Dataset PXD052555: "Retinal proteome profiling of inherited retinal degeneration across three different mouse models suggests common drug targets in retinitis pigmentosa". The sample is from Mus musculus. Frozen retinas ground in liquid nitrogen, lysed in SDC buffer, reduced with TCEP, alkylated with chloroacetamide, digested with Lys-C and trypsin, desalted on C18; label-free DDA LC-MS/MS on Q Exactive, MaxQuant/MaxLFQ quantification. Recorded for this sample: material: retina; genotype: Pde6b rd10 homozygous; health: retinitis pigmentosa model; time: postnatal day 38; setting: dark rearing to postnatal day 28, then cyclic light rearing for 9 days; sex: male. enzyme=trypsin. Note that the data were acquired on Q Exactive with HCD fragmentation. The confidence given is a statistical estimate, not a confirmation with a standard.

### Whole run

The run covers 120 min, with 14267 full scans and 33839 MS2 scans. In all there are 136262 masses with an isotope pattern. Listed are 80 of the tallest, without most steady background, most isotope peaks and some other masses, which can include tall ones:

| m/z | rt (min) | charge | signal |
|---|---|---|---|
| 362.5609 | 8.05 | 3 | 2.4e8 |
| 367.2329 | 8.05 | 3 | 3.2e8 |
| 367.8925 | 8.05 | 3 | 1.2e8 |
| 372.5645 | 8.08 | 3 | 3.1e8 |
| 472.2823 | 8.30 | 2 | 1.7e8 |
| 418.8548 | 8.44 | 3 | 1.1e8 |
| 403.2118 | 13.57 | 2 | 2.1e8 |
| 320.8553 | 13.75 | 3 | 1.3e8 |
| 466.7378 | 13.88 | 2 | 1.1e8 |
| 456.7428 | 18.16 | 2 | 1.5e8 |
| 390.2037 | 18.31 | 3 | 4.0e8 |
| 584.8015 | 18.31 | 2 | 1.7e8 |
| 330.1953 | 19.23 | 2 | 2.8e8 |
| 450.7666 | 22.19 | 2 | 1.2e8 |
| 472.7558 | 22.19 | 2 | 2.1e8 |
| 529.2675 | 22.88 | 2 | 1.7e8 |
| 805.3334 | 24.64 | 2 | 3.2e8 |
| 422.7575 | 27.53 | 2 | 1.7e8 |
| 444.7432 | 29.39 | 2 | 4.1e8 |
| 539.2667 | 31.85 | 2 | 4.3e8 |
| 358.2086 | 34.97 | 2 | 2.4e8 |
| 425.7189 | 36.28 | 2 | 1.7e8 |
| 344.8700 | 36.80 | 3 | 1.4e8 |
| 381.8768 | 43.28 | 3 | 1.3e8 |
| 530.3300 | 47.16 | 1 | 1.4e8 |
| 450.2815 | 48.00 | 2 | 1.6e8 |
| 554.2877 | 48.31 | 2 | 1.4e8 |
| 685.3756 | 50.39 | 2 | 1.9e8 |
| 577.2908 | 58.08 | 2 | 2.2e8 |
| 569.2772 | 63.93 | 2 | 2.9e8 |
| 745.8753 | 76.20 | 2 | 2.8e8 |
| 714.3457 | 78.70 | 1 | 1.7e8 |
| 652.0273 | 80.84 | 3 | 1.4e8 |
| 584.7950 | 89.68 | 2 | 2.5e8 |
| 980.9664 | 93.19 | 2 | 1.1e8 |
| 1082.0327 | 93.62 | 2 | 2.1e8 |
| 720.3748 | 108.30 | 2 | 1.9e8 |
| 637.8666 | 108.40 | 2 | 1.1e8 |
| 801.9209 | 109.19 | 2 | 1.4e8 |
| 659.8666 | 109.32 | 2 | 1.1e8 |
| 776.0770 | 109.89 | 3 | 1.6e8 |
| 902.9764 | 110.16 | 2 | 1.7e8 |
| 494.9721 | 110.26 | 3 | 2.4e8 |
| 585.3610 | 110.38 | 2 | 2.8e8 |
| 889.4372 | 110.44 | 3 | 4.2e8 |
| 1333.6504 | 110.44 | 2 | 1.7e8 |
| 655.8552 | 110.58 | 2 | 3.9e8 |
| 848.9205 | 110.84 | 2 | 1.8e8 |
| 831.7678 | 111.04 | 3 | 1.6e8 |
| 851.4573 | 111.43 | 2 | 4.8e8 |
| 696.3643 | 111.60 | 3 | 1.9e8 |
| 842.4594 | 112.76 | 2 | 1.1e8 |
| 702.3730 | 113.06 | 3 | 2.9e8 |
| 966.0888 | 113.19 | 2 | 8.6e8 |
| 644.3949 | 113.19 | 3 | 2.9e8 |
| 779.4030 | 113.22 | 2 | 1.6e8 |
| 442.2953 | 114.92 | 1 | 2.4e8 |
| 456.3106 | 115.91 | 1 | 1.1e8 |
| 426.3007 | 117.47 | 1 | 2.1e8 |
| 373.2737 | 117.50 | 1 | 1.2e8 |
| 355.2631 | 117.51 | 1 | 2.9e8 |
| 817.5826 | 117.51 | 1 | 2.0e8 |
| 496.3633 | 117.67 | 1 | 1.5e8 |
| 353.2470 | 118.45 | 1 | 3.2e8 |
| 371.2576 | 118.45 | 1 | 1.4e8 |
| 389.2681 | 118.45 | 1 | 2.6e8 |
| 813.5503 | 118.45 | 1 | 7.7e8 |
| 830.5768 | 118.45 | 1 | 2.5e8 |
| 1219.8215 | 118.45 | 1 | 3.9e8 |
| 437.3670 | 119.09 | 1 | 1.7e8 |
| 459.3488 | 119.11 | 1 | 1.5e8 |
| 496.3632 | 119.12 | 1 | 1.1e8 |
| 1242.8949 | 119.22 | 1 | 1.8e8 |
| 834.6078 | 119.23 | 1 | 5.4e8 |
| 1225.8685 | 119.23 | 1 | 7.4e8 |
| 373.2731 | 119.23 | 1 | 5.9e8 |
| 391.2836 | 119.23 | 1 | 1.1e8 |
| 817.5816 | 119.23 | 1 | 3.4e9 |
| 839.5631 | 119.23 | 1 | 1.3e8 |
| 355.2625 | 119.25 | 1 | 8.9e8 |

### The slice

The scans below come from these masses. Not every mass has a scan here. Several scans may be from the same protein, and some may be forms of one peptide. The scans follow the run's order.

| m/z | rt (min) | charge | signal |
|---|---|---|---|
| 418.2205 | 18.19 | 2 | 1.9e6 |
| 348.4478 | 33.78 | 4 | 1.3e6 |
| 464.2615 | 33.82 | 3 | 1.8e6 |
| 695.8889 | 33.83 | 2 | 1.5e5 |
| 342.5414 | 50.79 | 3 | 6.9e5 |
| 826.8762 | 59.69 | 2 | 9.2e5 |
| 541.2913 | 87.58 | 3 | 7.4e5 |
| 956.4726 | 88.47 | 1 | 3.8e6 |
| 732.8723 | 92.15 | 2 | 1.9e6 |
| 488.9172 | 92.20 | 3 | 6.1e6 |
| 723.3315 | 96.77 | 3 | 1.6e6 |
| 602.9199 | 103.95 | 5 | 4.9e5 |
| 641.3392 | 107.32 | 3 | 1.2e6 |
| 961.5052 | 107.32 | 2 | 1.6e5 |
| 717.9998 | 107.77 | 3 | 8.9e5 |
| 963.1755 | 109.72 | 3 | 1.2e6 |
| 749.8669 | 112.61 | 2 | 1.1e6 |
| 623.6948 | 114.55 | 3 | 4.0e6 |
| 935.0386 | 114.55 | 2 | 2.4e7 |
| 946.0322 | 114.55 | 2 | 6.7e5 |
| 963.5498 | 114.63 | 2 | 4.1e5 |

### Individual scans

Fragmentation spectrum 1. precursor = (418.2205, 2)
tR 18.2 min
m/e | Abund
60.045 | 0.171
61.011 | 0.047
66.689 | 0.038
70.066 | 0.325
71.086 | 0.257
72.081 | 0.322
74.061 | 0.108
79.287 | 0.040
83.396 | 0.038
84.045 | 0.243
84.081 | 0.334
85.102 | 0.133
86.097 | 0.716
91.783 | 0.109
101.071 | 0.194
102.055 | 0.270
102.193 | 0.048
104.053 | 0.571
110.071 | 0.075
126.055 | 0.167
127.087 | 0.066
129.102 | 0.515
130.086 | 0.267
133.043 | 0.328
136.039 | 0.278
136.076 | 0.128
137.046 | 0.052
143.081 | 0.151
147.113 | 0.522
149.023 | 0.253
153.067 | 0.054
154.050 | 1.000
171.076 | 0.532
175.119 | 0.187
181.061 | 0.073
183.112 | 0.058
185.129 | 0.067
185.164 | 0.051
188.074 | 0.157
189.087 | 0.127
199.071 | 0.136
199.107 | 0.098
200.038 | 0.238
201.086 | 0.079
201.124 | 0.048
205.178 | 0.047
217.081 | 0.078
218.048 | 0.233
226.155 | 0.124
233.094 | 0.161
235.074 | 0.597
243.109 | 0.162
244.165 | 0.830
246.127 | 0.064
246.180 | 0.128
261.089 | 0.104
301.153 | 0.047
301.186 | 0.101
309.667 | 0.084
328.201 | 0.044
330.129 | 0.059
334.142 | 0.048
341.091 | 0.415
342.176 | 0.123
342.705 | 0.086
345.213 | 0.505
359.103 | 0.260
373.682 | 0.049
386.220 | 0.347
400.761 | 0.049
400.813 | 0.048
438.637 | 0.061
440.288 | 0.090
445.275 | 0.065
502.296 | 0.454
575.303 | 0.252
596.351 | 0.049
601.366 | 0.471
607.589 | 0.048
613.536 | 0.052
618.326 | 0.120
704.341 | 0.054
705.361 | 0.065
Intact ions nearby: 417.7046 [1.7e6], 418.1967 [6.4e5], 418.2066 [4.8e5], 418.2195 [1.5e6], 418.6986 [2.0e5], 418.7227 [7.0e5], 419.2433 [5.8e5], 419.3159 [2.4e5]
Matched peaks: 147.113 y1, 445.275 y4, 502.296 y5, 601.366 y6, 301.186 y6++, 235.074 b2, 334.142 b3, 129.102 y1-H2O, 130.086 y1-NH3, 171.076 b2-CH4SO, 60.045 a1, 386.220 precursor-CH4SO++, 243.109 int. GGQ, 342.176 int. VGGQ, 72.081 imm. V, 84.045 imm. Q-NH3, 84.081 imm. K-NH3, 86.097 imm. L/I, 101.071 imm. Q, 104.053 imm. M
Proposed sequence: SM[Oxidation]VGGQLK
Confidence: 0.95
Protein: Complexin-3 (Cplx3, Q8R1B5)

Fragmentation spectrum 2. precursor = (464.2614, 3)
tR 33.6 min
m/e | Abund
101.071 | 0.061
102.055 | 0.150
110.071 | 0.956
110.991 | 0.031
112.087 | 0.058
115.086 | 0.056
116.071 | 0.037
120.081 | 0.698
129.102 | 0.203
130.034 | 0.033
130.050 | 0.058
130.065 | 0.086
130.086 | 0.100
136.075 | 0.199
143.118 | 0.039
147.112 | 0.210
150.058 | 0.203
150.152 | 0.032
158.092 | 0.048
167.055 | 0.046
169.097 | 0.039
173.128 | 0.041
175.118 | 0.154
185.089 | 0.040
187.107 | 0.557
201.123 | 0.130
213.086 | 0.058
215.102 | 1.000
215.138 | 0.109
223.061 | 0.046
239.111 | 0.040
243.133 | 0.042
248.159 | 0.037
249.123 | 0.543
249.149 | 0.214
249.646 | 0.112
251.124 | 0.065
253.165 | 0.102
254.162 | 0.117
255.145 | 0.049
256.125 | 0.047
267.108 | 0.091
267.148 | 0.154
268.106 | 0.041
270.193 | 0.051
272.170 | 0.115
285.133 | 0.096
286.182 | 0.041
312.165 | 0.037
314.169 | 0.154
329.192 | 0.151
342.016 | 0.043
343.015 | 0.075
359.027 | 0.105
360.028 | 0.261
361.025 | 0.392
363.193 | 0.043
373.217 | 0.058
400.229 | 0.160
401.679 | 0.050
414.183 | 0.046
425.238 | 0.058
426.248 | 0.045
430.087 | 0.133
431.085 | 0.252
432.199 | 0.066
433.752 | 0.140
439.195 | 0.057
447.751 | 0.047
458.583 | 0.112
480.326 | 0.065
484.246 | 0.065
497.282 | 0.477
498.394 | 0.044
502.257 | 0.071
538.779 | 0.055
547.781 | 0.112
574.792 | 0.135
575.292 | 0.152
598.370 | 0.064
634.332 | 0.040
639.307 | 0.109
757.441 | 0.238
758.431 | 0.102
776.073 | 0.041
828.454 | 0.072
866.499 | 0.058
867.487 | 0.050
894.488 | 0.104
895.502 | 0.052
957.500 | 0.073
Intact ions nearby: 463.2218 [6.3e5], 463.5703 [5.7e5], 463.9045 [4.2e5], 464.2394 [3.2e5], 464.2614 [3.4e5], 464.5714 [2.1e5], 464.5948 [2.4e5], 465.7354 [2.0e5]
Matched peaks: 175.118 y1, 272.170 y2, 329.192 y3, 400.229 y4, 497.282 y5, 249.149 y5++, 634.332 y6, 270.193 b2, 480.326 b4, 757.441 b6, 894.488 b7, 447.751 b7++, 158.092 y1-NH3, 254.162 y2-H2O, 255.145 y2-NH3, 312.165 y3-NH3, 253.165 b2-NH3, 866.499 a7, 458.583 precursor-NH3+++, 110.071 imm. H, 112.087 imm. R-NH3, 136.075 imm. Y
Proposed sequence: LRPLYNHPAGPR
Confidence: 0.99
Protein: Mitochondrial pyruvate carrier 2 (Mpc2, Q9D023)

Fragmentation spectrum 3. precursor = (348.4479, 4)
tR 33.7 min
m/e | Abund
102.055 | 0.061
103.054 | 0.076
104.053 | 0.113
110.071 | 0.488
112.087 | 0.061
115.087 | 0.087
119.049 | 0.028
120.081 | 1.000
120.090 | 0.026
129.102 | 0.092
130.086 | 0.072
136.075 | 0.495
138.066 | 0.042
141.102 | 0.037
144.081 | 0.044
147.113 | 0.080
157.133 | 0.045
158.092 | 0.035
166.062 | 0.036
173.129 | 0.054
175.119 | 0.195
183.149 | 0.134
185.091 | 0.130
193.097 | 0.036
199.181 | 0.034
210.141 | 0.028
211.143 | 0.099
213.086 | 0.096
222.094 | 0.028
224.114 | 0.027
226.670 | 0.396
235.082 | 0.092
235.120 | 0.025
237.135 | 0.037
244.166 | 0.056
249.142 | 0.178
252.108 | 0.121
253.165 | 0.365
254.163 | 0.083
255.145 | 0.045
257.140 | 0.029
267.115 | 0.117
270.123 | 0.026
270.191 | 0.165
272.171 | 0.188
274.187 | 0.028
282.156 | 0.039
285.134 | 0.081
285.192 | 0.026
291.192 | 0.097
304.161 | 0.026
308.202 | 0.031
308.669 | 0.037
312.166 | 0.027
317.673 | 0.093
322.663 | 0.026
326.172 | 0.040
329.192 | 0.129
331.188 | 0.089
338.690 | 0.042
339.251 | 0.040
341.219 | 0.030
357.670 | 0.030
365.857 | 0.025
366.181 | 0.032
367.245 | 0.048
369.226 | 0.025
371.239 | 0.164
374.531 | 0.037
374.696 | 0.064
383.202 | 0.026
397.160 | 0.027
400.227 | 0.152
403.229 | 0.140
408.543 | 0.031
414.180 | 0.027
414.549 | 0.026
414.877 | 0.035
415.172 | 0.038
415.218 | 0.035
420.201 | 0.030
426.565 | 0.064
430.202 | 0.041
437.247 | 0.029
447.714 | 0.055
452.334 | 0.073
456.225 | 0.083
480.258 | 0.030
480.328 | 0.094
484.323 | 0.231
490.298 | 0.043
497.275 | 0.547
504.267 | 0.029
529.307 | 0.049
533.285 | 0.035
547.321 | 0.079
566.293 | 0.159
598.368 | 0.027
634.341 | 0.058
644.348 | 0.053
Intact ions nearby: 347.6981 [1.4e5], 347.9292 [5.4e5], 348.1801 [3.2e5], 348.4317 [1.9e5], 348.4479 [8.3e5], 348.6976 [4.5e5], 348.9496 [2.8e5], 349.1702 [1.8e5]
Same neutral mass as scan 2, at another charge and at about the same time. The peaks in common include scan 2's b4, y1, y2, y3, y4, y5, y5++ and y6.
Matched peaks: 175.119 y1, 272.171 y2, 329.192 y3, 400.227 y4, 497.275 y5, 249.142 y5++, 634.341 y6, 317.673 y6++, 374.696 y7++, 456.225 y8++, 374.531 y10+++, 426.565 y11+++, 270.191 b2, 367.245 b3, 480.328 b4, 331.188 b8+++, 158.092 y1-NH3, 255.145 y2-NH3, 312.166 y3-NH3, 383.202 y4-NH3, 480.258 y5-NH3, 366.181 y7-NH3++, 447.714 y8-NH3++, 253.165 b2-NH3, 339.251 a3, 452.334 a4, 183.149 int. PL-CO, 211.143 int. PL, 224.114 int. NH-CO, 235.120 int. HP, 252.108 int. NH, 415.172 int. YNH, 110.071 imm. H, 112.087 imm. R-NH3, 136.075 imm. Y
Proposed sequence: LRPLYNHPAGPR
Confidence: 0.99
Protein: Mitochondrial pyruvate carrier 2 (Mpc2, Q9D023)

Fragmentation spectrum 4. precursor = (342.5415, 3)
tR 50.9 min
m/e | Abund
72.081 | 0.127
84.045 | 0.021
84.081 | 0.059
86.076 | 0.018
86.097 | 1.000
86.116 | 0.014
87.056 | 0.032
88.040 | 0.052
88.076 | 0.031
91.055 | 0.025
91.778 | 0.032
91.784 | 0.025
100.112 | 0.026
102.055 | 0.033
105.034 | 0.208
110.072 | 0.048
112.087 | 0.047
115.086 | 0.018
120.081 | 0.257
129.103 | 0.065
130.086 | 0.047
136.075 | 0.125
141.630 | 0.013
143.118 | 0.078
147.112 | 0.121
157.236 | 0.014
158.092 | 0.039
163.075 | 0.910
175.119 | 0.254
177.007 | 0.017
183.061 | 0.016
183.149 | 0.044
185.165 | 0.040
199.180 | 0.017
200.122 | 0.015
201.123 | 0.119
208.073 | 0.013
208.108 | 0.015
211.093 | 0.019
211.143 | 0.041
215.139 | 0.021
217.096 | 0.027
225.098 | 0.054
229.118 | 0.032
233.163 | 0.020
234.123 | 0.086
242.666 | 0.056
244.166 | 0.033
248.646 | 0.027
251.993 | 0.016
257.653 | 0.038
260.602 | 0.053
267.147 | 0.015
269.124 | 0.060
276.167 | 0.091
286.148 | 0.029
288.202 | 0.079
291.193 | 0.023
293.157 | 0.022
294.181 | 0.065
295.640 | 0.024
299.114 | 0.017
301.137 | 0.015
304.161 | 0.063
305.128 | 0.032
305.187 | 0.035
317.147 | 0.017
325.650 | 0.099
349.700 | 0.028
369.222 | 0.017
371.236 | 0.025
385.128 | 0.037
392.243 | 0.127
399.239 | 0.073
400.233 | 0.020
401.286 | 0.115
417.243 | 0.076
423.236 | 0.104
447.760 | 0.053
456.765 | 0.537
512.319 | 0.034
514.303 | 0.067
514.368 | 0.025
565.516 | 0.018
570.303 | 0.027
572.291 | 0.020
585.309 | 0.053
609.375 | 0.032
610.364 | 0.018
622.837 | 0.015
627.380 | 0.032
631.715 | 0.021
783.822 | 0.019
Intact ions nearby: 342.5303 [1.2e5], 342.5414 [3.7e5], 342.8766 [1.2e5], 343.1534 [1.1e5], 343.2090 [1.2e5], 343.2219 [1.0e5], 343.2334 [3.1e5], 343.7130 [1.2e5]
Matched peaks: 175.119 y1, 304.161 y2, 417.243 y3, 514.303 y4, 257.653 y4++, 627.380 y5, 392.243 y6++, 456.765 y7++, 399.239 b3, 200.122 b3++, 512.319 b4, 609.375 b5, 305.187 b5++, 158.092 y1-NH3, 286.148 y2-H2O, 248.646 y4-H2O++, 610.364 y5-NH3, 447.760 y7-H2O++, 215.139 a2, 371.236 a3, 84.045 imm. E-H2O, 86.097 imm. L/I, 102.055 imm. E, 112.087 imm. R-NH3
Proposed sequence: IERLPLER
Confidence: 0.99
Protein: Nidogen-1 (Nid1, P10493)

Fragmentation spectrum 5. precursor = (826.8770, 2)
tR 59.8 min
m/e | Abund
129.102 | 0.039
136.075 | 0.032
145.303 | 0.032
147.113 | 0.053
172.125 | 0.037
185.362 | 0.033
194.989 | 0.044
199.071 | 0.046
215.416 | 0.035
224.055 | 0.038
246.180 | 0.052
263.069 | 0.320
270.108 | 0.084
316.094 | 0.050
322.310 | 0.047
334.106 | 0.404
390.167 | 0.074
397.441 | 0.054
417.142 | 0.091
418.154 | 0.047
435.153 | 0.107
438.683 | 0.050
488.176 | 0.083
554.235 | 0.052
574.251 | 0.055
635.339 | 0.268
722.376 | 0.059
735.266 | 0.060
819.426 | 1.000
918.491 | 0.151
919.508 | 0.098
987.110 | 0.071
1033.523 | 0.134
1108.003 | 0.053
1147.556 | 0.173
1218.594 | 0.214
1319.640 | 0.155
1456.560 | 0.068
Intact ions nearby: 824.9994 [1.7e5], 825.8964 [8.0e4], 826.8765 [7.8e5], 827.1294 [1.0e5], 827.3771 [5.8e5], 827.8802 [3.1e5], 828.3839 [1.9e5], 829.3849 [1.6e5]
Matched peaks: 147.113 y1, 246.180 y2, 635.339 y5, 722.376 y6, 819.426 y7, 918.491 y8, 1033.523 y9, 1147.556 y10, 1218.594 y11, 1319.640 y12, 263.069 b2, 334.106 b3, 435.153 b4, 735.266 b7, 129.102 y1-H2O, 199.071 b2-CH4SO, 270.108 b3-CH4SO, 316.094 b3-H2O, 417.142 b4-H2O, 488.176 b5-H2O, 390.167 int. PYE, 574.251 int. PSPYE, 136.075 imm. Y
Proposed sequence: M[Oxidation]DATANDVPSPYEVK
Confidence: 0.99
Protein: Protein disulfide-isomerase A3 (Pdia3, P27773)

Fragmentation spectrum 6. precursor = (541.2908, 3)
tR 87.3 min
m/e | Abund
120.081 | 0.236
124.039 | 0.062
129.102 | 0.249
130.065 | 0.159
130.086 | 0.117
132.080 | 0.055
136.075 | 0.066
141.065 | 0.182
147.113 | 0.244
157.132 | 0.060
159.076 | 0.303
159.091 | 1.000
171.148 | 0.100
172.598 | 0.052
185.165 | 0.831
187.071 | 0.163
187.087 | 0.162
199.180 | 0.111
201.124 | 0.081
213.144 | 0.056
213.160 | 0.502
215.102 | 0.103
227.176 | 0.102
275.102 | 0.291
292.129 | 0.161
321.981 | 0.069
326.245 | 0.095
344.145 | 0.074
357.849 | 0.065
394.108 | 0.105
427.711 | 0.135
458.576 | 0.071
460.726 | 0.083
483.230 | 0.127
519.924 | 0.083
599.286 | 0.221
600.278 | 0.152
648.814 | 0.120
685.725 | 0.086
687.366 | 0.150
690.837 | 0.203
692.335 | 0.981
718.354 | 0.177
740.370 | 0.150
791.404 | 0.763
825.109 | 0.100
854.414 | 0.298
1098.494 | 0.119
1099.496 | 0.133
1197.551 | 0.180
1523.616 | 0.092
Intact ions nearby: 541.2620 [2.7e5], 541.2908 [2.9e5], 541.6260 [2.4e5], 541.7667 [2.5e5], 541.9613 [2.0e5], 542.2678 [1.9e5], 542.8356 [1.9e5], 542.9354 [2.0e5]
Matched peaks: 147.113 y1, 854.414 y7, 427.711 y7++, 1098.494 y9, 1197.551 y10, 599.286 y10++, 648.814 y11++, 213.160 b2, 326.245 b3, 129.102 y1-H2O, 130.086 y1-NH3, 201.124 y2-NH3, 483.230 y8-H2O++, 185.165 a2, 344.145 int. VDE, 159.091 imm. W, 1099.496 y9 isotope
Proposed sequence: VLLVVDEPHTDWAK
Confidence: 0.90
Protein: Synapsin-2 (Syn2, Q64332)

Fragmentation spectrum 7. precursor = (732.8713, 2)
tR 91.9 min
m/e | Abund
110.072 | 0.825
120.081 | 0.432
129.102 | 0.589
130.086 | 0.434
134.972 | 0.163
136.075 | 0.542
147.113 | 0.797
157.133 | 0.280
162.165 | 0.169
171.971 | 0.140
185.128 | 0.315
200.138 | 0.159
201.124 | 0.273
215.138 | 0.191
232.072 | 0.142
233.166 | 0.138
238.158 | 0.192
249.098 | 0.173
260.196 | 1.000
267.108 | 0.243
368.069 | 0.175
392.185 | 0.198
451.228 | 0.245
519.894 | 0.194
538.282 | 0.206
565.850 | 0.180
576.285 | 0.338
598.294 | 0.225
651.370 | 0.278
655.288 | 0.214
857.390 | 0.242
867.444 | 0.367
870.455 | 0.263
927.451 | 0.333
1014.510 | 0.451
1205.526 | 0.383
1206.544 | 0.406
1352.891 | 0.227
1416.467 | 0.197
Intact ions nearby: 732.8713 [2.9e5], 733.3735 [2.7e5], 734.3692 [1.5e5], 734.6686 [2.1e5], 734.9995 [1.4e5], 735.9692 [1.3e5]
Matched peaks: 147.113 y1, 260.196 y2, 538.282 y4, 651.370 y5, 867.444 y7, 1014.510 y8, 576.285 y9++, 185.128 b2, 451.228 b4, 598.294 b5, 927.451 b8, 1205.526 b10, 129.102 y1-H2O, 130.086 y1-NH3, 157.133 a2, 249.098 int. EH-H2O, 267.108 int. EH, 110.072 imm. H, 120.081 imm. F, 136.075 imm. Y
Proposed sequence: ALEHFTDLYDIK
Confidence: 0.99
Protein: Clathrin heavy chain 1 (Cltc, Q68FD5)

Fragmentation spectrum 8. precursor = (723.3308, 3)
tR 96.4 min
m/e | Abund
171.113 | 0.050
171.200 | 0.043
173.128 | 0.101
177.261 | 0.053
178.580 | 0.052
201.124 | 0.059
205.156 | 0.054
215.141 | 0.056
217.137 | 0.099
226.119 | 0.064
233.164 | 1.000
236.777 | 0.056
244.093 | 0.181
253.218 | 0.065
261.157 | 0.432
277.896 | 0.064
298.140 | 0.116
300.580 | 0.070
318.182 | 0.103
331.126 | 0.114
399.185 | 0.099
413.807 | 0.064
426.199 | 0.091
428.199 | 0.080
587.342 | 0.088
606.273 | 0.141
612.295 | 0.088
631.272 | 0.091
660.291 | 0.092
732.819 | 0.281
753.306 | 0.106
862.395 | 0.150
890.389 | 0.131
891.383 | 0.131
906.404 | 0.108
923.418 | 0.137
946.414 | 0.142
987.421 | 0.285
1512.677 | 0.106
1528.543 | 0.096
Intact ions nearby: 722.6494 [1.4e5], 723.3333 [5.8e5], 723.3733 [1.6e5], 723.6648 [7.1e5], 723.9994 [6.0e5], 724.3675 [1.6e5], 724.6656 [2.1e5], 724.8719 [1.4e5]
Matched peaks: 606.273 y5, 753.306 y6, 987.421 y8, 732.819 y12++, 890.389 y15++, 261.157 b2, 923.418 y8-CH4SO, 233.164 a2, 171.113 int. GL, 173.128 int. SI-CO, 201.124 int. SI, 244.093 int. QD, 318.182 int. IFG, 331.126 int. QDS, 428.199 int. GLC[Carbamidomethyl]P
Proposed sequence: FIQDSIFGLC[Carbamidomethyl]PHM[Oxidation]TEDNK
Confidence: 0.90
Protein: Protein disulfide-isomerase A3 (Pdia3, P27773)

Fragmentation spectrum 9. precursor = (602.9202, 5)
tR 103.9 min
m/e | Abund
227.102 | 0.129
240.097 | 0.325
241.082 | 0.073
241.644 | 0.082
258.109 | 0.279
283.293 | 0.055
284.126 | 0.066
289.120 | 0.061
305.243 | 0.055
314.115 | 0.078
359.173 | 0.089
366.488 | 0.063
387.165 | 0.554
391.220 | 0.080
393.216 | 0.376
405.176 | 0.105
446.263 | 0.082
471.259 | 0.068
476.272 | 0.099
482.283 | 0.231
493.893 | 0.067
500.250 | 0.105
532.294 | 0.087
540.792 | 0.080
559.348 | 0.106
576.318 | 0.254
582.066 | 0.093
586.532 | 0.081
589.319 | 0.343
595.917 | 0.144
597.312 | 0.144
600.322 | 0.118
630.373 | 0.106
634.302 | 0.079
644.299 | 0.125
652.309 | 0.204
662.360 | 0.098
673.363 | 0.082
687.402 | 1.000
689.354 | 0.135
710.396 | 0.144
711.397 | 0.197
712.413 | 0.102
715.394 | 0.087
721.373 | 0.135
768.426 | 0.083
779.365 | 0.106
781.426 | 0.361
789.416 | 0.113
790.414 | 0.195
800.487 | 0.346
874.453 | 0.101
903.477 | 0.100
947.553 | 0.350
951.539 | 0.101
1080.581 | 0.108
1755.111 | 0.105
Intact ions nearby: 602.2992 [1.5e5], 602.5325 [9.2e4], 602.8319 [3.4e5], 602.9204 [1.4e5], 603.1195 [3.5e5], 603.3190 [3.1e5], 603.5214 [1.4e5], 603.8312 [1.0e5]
Matched peaks: 482.283 y4, 241.644 y4++, 597.312 y5, 710.396 y6, 781.426 y7, 391.220 y7++, 951.539 y9, 476.272 y9++, 1080.581 y10, 540.792 y10++, 393.216 y11+++, 652.309 b7, 589.319 b12++, 634.302 b7-H2O, 284.126 int. GEP
Proposed sequence: ASLHGGEPTTIIRQDLGSPEGIALDHLGR
Confidence: 0.90
Protein: Nidogen-1 (Nid1, P10493)

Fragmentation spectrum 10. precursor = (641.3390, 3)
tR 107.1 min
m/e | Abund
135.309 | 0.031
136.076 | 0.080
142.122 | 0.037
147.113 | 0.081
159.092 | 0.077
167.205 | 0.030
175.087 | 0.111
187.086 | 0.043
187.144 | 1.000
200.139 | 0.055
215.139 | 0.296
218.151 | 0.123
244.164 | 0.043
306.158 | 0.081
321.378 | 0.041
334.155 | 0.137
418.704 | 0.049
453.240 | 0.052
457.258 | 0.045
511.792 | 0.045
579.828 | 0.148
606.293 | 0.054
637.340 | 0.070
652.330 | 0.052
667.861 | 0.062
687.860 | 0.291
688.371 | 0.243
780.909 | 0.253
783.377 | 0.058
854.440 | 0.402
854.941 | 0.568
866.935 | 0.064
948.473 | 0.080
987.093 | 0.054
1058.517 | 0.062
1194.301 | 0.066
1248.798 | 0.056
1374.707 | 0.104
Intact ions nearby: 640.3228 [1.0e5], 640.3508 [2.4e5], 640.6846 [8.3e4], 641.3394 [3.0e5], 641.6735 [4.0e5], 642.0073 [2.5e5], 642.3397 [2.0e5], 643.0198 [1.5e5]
Matched peaks: 147.113 y1, 218.151 y2, 579.828 y10++, 637.340 y11++, 1374.707 y12, 687.860 y12++, 780.909 y13++, 854.440 y14++, 215.139 b2, 200.139 y2-H2O, 187.144 a2, 306.158 int. FW-CO, 334.155 int. FW, 159.092 imm. W, 854.941 y14++ isotope
Proposed sequence: TIFWTDSQLDRIEVAK
Confidence: 0.90
Protein: Nidogen-1 (Nid1, P10493)

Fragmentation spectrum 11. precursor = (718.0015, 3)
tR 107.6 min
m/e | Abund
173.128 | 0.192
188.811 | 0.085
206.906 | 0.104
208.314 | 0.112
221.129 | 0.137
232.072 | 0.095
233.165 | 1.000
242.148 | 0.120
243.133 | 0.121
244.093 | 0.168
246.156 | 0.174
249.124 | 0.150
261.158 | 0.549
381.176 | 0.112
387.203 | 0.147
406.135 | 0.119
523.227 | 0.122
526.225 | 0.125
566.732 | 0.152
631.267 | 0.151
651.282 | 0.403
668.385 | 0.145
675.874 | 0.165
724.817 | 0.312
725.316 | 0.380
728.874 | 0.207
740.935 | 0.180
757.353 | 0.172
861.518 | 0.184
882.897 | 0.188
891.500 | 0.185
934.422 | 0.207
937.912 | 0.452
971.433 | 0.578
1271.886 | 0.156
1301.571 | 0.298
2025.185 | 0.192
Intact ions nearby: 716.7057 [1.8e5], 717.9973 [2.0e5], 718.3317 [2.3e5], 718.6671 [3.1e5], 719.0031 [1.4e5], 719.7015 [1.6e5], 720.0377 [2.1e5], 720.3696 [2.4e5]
Against scan 8, this peptide measures about 15.99 Da lighter. Shared peaks include scan 8's b2. Shifted by that mass, divided by the ion's charge: scan 8's y8 to 971.433, y12++ to 724.817.
Matched peaks: 971.433 y8, 1301.571 y11, 651.282 y11++, 724.817 y12++, 261.158 b2, 937.912 b16-NH3++, 233.165 a2, 242.148 int. IQ, 244.093 int. QD, 725.316 y12++ isotope
Proposed sequence: FIQDSIFGLC[Carbamidomethyl]PHMTEDNK
Confidence: 0.60
Protein: Protein disulfide-isomerase A3 (Pdia3, P27773), if the peptide is right

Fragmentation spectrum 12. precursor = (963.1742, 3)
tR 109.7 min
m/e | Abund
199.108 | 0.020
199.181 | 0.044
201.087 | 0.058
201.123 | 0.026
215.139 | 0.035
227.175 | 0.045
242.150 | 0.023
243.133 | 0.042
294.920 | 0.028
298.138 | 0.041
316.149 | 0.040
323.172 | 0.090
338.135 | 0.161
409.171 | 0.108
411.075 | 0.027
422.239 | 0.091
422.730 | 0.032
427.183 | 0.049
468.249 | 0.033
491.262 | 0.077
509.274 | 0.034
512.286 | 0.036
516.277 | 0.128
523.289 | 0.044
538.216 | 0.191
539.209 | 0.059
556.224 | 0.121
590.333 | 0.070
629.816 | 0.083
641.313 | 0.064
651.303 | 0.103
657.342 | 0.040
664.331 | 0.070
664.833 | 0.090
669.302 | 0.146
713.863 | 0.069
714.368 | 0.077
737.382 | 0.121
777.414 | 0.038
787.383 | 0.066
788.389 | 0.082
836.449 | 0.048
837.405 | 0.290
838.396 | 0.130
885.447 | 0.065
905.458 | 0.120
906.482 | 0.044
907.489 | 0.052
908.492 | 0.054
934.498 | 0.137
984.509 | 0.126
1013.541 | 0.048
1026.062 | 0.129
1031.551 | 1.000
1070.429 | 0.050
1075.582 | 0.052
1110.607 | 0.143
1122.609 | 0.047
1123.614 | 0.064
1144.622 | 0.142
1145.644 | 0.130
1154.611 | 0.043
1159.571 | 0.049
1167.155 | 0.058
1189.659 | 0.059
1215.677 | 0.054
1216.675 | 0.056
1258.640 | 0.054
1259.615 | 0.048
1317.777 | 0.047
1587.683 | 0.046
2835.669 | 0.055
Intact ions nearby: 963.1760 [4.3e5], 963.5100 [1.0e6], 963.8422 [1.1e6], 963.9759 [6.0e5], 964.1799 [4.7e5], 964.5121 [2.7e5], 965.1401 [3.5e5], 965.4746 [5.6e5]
Matched peaks: 512.286 y4, 641.313 y5, 934.498 y8, 1031.551 y9, 516.277 y9++, 1144.622 y10, 1215.677 y11, 1026.062 y19++, 427.183 b4, 556.224 b5, 669.302 b6, 837.405 b8, 1159.571 b11, 1258.640 b12, 1013.541 y9-H2O, 338.135 b3-H2O, 409.171 b4-H2O, 538.216 b5-H2O, 651.303 b6-H2O, 199.108 a2, 201.087 int. EA, 215.139 int. EL-CO, 243.133 int. EL, 298.138 int. PEA, 316.149 int. SVE, 323.172 int. PPQ, 422.239 int. PPQV, 491.262 int. PAPPQ, 509.274 int. PPQVS, 590.333 int. PAPPQV, 1216.675 y11 isotope
Proposed sequence: EPEAELPAPPQVSVEVALPPPVEHEVK
Confidence: 0.90
Protein: Apoptotic chromatin condensation inducer in the nucleus (Acin1, Q9JIX8)

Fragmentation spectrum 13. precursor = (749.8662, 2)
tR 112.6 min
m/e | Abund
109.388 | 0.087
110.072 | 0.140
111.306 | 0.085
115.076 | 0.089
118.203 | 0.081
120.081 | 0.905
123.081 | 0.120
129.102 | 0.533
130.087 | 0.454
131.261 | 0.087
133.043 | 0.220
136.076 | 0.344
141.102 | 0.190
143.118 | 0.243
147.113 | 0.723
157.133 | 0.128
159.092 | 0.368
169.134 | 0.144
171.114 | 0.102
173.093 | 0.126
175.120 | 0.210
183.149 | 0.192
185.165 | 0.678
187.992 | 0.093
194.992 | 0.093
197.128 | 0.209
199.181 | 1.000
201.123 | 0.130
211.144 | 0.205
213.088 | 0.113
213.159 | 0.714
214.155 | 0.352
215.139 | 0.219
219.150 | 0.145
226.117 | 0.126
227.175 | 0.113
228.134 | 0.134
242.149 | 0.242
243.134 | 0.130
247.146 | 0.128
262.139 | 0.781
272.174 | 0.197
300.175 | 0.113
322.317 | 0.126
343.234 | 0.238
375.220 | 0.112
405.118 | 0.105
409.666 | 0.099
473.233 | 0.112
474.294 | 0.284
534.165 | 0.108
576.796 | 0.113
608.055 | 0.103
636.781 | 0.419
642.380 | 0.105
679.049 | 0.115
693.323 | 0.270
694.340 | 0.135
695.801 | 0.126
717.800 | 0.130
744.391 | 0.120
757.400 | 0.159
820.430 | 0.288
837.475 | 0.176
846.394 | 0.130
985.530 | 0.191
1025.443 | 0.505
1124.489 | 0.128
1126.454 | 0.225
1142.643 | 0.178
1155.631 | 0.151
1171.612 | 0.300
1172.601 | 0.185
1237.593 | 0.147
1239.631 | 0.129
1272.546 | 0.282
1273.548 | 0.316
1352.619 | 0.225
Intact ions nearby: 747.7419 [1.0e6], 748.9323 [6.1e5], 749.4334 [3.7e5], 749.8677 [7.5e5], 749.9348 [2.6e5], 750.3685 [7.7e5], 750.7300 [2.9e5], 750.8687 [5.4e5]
Matched peaks: 147.113 y1, 262.139 y2, 375.220 y3, 474.294 y4, 837.475 y7, 1272.546 y10, 636.781 y10++, 693.323 y11++, 227.175 b2, 1025.443 b8, 1237.593 b10, 1352.619 b11, 129.102 y1-H2O, 130.087 y1-NH3, 199.181 a2, 133.043 imm. C(cam), 1273.548 y10 isotope
Proposed sequence: LIC[Carbamidomethyl]C[Carbamidomethyl]DILDVLDK + a sodium ion in place of a proton (+21.982 Da) (site open)
Confidence: 0.90
Protein: 14-3-3 protein epsilon (Ywhae, P62259)

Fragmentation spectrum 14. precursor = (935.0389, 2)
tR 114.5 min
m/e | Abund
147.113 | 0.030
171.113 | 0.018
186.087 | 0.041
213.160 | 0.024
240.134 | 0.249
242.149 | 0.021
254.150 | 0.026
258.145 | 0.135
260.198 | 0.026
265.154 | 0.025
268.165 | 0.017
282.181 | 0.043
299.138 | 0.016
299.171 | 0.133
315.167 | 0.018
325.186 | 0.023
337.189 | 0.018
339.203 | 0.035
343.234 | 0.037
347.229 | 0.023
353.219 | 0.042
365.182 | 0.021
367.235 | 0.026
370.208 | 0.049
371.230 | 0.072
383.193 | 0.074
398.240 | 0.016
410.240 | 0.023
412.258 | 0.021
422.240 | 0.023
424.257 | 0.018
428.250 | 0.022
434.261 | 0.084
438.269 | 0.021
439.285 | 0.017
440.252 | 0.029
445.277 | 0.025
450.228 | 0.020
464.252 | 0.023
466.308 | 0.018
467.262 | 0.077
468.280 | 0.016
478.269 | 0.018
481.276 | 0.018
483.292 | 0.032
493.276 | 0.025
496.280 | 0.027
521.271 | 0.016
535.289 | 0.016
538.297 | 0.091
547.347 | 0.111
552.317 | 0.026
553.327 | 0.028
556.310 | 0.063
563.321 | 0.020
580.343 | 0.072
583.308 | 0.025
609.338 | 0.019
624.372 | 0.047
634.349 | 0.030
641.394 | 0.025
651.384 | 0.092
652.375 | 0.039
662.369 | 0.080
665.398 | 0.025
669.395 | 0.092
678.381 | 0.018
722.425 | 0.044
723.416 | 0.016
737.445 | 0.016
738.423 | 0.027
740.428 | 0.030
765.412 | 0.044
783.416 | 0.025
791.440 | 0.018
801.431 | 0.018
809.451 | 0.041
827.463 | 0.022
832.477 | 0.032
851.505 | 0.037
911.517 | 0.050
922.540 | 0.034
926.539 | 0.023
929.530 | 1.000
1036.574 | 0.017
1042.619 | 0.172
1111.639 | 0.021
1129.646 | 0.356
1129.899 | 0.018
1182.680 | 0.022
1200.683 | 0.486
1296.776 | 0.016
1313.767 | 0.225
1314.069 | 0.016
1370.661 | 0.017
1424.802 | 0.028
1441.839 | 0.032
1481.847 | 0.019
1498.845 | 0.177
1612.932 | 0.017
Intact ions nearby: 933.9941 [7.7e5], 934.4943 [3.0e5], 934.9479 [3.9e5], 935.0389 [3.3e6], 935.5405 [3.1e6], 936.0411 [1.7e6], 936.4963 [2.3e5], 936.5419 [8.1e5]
Matched peaks: 147.113 y1, 260.198 y2, 347.229 y3, 434.261 y4, 547.347 y5, 662.369 y6, 832.477 y8, 929.530 y9, 1042.619 y10, 1129.646 y11, 1200.683 y12, 1313.767 y13, 1441.839 y14, 1498.845 y15, 258.145 b3, 371.230 b4, 428.250 b5, 556.310 b6, 669.395 b7, 740.428 b8, 827.463 b9, 911.517 y9-H2O, 1111.639 y11-H2O, 1182.680 y12-H2O, 1424.802 y14-NH3, 240.134 b3-H2O, 353.219 b4-H2O, 410.240 b5-H2O, 538.297 b6-H2O, 651.384 b7-H2O, 722.425 b8-H2O, 809.451 b9-H2O, 922.540 b10-H2O, 343.234 a4, 641.394 a7, 171.113 int. LG, 186.087 int. GQ, 213.160 int. VL, 242.149 int. QL, 268.165 int. LPG, 299.171 int. LGQ, 370.208 int. GQLA, 383.193 int. PGLD, 398.240 int. VLGQ, 412.258 int. LGQL, 496.280 int. PGLDL, 583.308 int. PGLDLS
Proposed sequence: ASVLGQLASLPGLDLSSLK
Confidence: 0.99
Protein: Complexin-3 (Cplx3, Q8R1B5)

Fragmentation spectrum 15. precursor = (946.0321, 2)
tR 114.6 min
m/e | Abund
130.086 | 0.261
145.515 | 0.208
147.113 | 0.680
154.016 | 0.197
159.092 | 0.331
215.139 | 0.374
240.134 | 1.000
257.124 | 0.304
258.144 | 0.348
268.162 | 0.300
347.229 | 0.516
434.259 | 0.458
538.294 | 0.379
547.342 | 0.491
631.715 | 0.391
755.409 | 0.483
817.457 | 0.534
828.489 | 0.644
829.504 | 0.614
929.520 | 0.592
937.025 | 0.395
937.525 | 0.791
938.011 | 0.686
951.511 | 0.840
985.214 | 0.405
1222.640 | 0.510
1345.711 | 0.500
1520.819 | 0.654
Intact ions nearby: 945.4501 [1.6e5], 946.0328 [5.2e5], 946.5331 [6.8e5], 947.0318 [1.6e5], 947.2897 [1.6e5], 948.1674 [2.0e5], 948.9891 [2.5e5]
Matched peaks: 147.113 y1, 347.229 y3, 434.259 y4, 547.342 y5, 951.511 y9, 1520.819 y15, 817.457 y16++, 258.144 b3, 130.086 y1-NH3, 240.134 b3-H2O, 538.294 b6-H2O, 937.025 precursor-H2O++, 268.162 int. LPG, 937.525 precursor-H2O++ isotope
Proposed sequence: ASVLGQLASLPGLDLSSLK with a sodium ion in place of a proton (+21.982 Da) (unlocalised)
Confidence: 0.40
Protein: Complexin-3 (Cplx3, Q8R1B5), if the peptide is right

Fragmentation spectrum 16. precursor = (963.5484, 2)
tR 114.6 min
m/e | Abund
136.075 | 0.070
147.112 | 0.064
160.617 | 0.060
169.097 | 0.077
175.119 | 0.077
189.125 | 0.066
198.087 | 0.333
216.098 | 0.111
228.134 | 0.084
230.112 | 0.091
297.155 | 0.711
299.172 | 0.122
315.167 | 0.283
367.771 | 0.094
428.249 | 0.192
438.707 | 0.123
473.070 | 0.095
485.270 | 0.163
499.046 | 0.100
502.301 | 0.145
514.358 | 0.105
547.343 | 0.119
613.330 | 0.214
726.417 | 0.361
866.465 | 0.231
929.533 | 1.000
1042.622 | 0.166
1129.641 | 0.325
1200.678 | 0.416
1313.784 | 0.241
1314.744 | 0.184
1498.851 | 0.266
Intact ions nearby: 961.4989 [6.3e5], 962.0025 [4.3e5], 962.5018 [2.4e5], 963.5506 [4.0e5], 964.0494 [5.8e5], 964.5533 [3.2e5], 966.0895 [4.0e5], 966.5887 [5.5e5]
Relative to scan 14, this peptide measures about 57.02 Da heavier. Shared peaks include that scan's y1, y5, y9, y10, y11, y12, y13 and y15. Shifted by that mass: that scan's b3 to 315.167, b4 to 428.249, b5 to 485.270, b6 to 613.330, b7 to 726.417.
Matched peaks: 147.112 y1, 547.343 y5, 929.533 y9, 1042.622 y10, 1129.641 y11, 1200.678 y12, 1313.784 y13, 1498.851 y15, 216.098 b2, 315.167 b3, 428.249 b4, 485.270 b5, 613.330 b6, 726.417 b7, 198.087 b2-H2O, 297.155 b3-H2O, 866.465 b9-H2O, 299.172 int. LGQ
Proposed sequence: [Carbamidomethyl]-ASVLGQLASLPGLDLSSLK
Confidence: 0.75
Protein: Complexin-3 (Cplx3, Q8R1B5), if the peptide is right

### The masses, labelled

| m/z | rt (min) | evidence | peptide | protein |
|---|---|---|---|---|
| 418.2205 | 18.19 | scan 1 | SM[Oxidation]VGGQLK | Cplx3 |
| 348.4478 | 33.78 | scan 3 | LRPLYNHPAGPR | Mpc2 |
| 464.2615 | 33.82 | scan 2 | LRPLYNHPAGPR | Mpc2 |
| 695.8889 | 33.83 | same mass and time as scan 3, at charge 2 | LRPLYNHPAGPR | Mpc2 |
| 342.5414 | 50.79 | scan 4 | IERLPLER | Nid1 |
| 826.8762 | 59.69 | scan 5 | M[Oxidation]DATANDVPSPYEVK | Pdia3 |
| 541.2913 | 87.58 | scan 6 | VLLVVDEPHTDWAK | Syn2 |
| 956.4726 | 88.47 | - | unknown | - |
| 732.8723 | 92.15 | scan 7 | ALEHFTDLYDIK | Cltc |
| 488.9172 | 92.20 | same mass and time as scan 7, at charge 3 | ALEHFTDLYDIK | Cltc |
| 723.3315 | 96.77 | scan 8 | FIQDSIFGLC[Carbamidomethyl]PHM[Oxidation]TEDNK | Pdia3 |
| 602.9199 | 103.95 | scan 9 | ASLHGGEPTTIIRQDLGSPEGIALDHLGR | Nid1 |
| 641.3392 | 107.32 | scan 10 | TIFWTDSQLDRIEVAK | Nid1 |
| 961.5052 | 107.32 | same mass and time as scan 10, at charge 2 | TIFWTDSQLDRIEVAK | Nid1 |
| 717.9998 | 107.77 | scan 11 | FIQDSIFGLC[Carbamidomethyl]PHMTEDNK (uncertain) | Pdia3, if the peptide is right |
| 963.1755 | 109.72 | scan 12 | EPEAELPAPPQVSVEVALPPPVEHEVK | Acin1 |
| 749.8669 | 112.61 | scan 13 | LIC[Carbamidomethyl]C[Carbamidomethyl]DILDVLDK plus a sodium ion in place of a proton (+21.982 Da), site not determined | Ywhae |
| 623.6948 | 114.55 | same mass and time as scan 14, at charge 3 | ASVLGQLASLPGLDLSSLK | Cplx3 |
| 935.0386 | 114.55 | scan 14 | ASVLGQLASLPGLDLSSLK | Cplx3 |
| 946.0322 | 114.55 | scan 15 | ASVLGQLASLPGLDLSSLK + a sodium ion in place of a proton (+21.982 Da) (site open) (only a guess) | Cplx3, if the peptide is right |
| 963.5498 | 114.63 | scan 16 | [Carbamidomethyl]-ASVLGQLASLPGLDLSSLK (uncertain) | Cplx3, if the peptide is right |

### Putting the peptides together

- Scans 1 and 14: 2 peptides of Complexin-3 (Cplx3, Q8R1B5). These scans cover residues 7-14 and 120-138 of its 158 residues. Scans 15 and 16 may belong here too.
- Scans 4, 9 and 10: 3 peptides of Nidogen-1 (Nid1, P10493). These scans cover residues 952-959 and 1003-1047 of its 1245 residues.
- Scans 5 and 8: 2 peptides of Protein disulfide-isomerase A3 (Pdia3, P27773). These scans cover residues 235-252 and 434-448 of its 505 residues. Scan 11 may belong here too.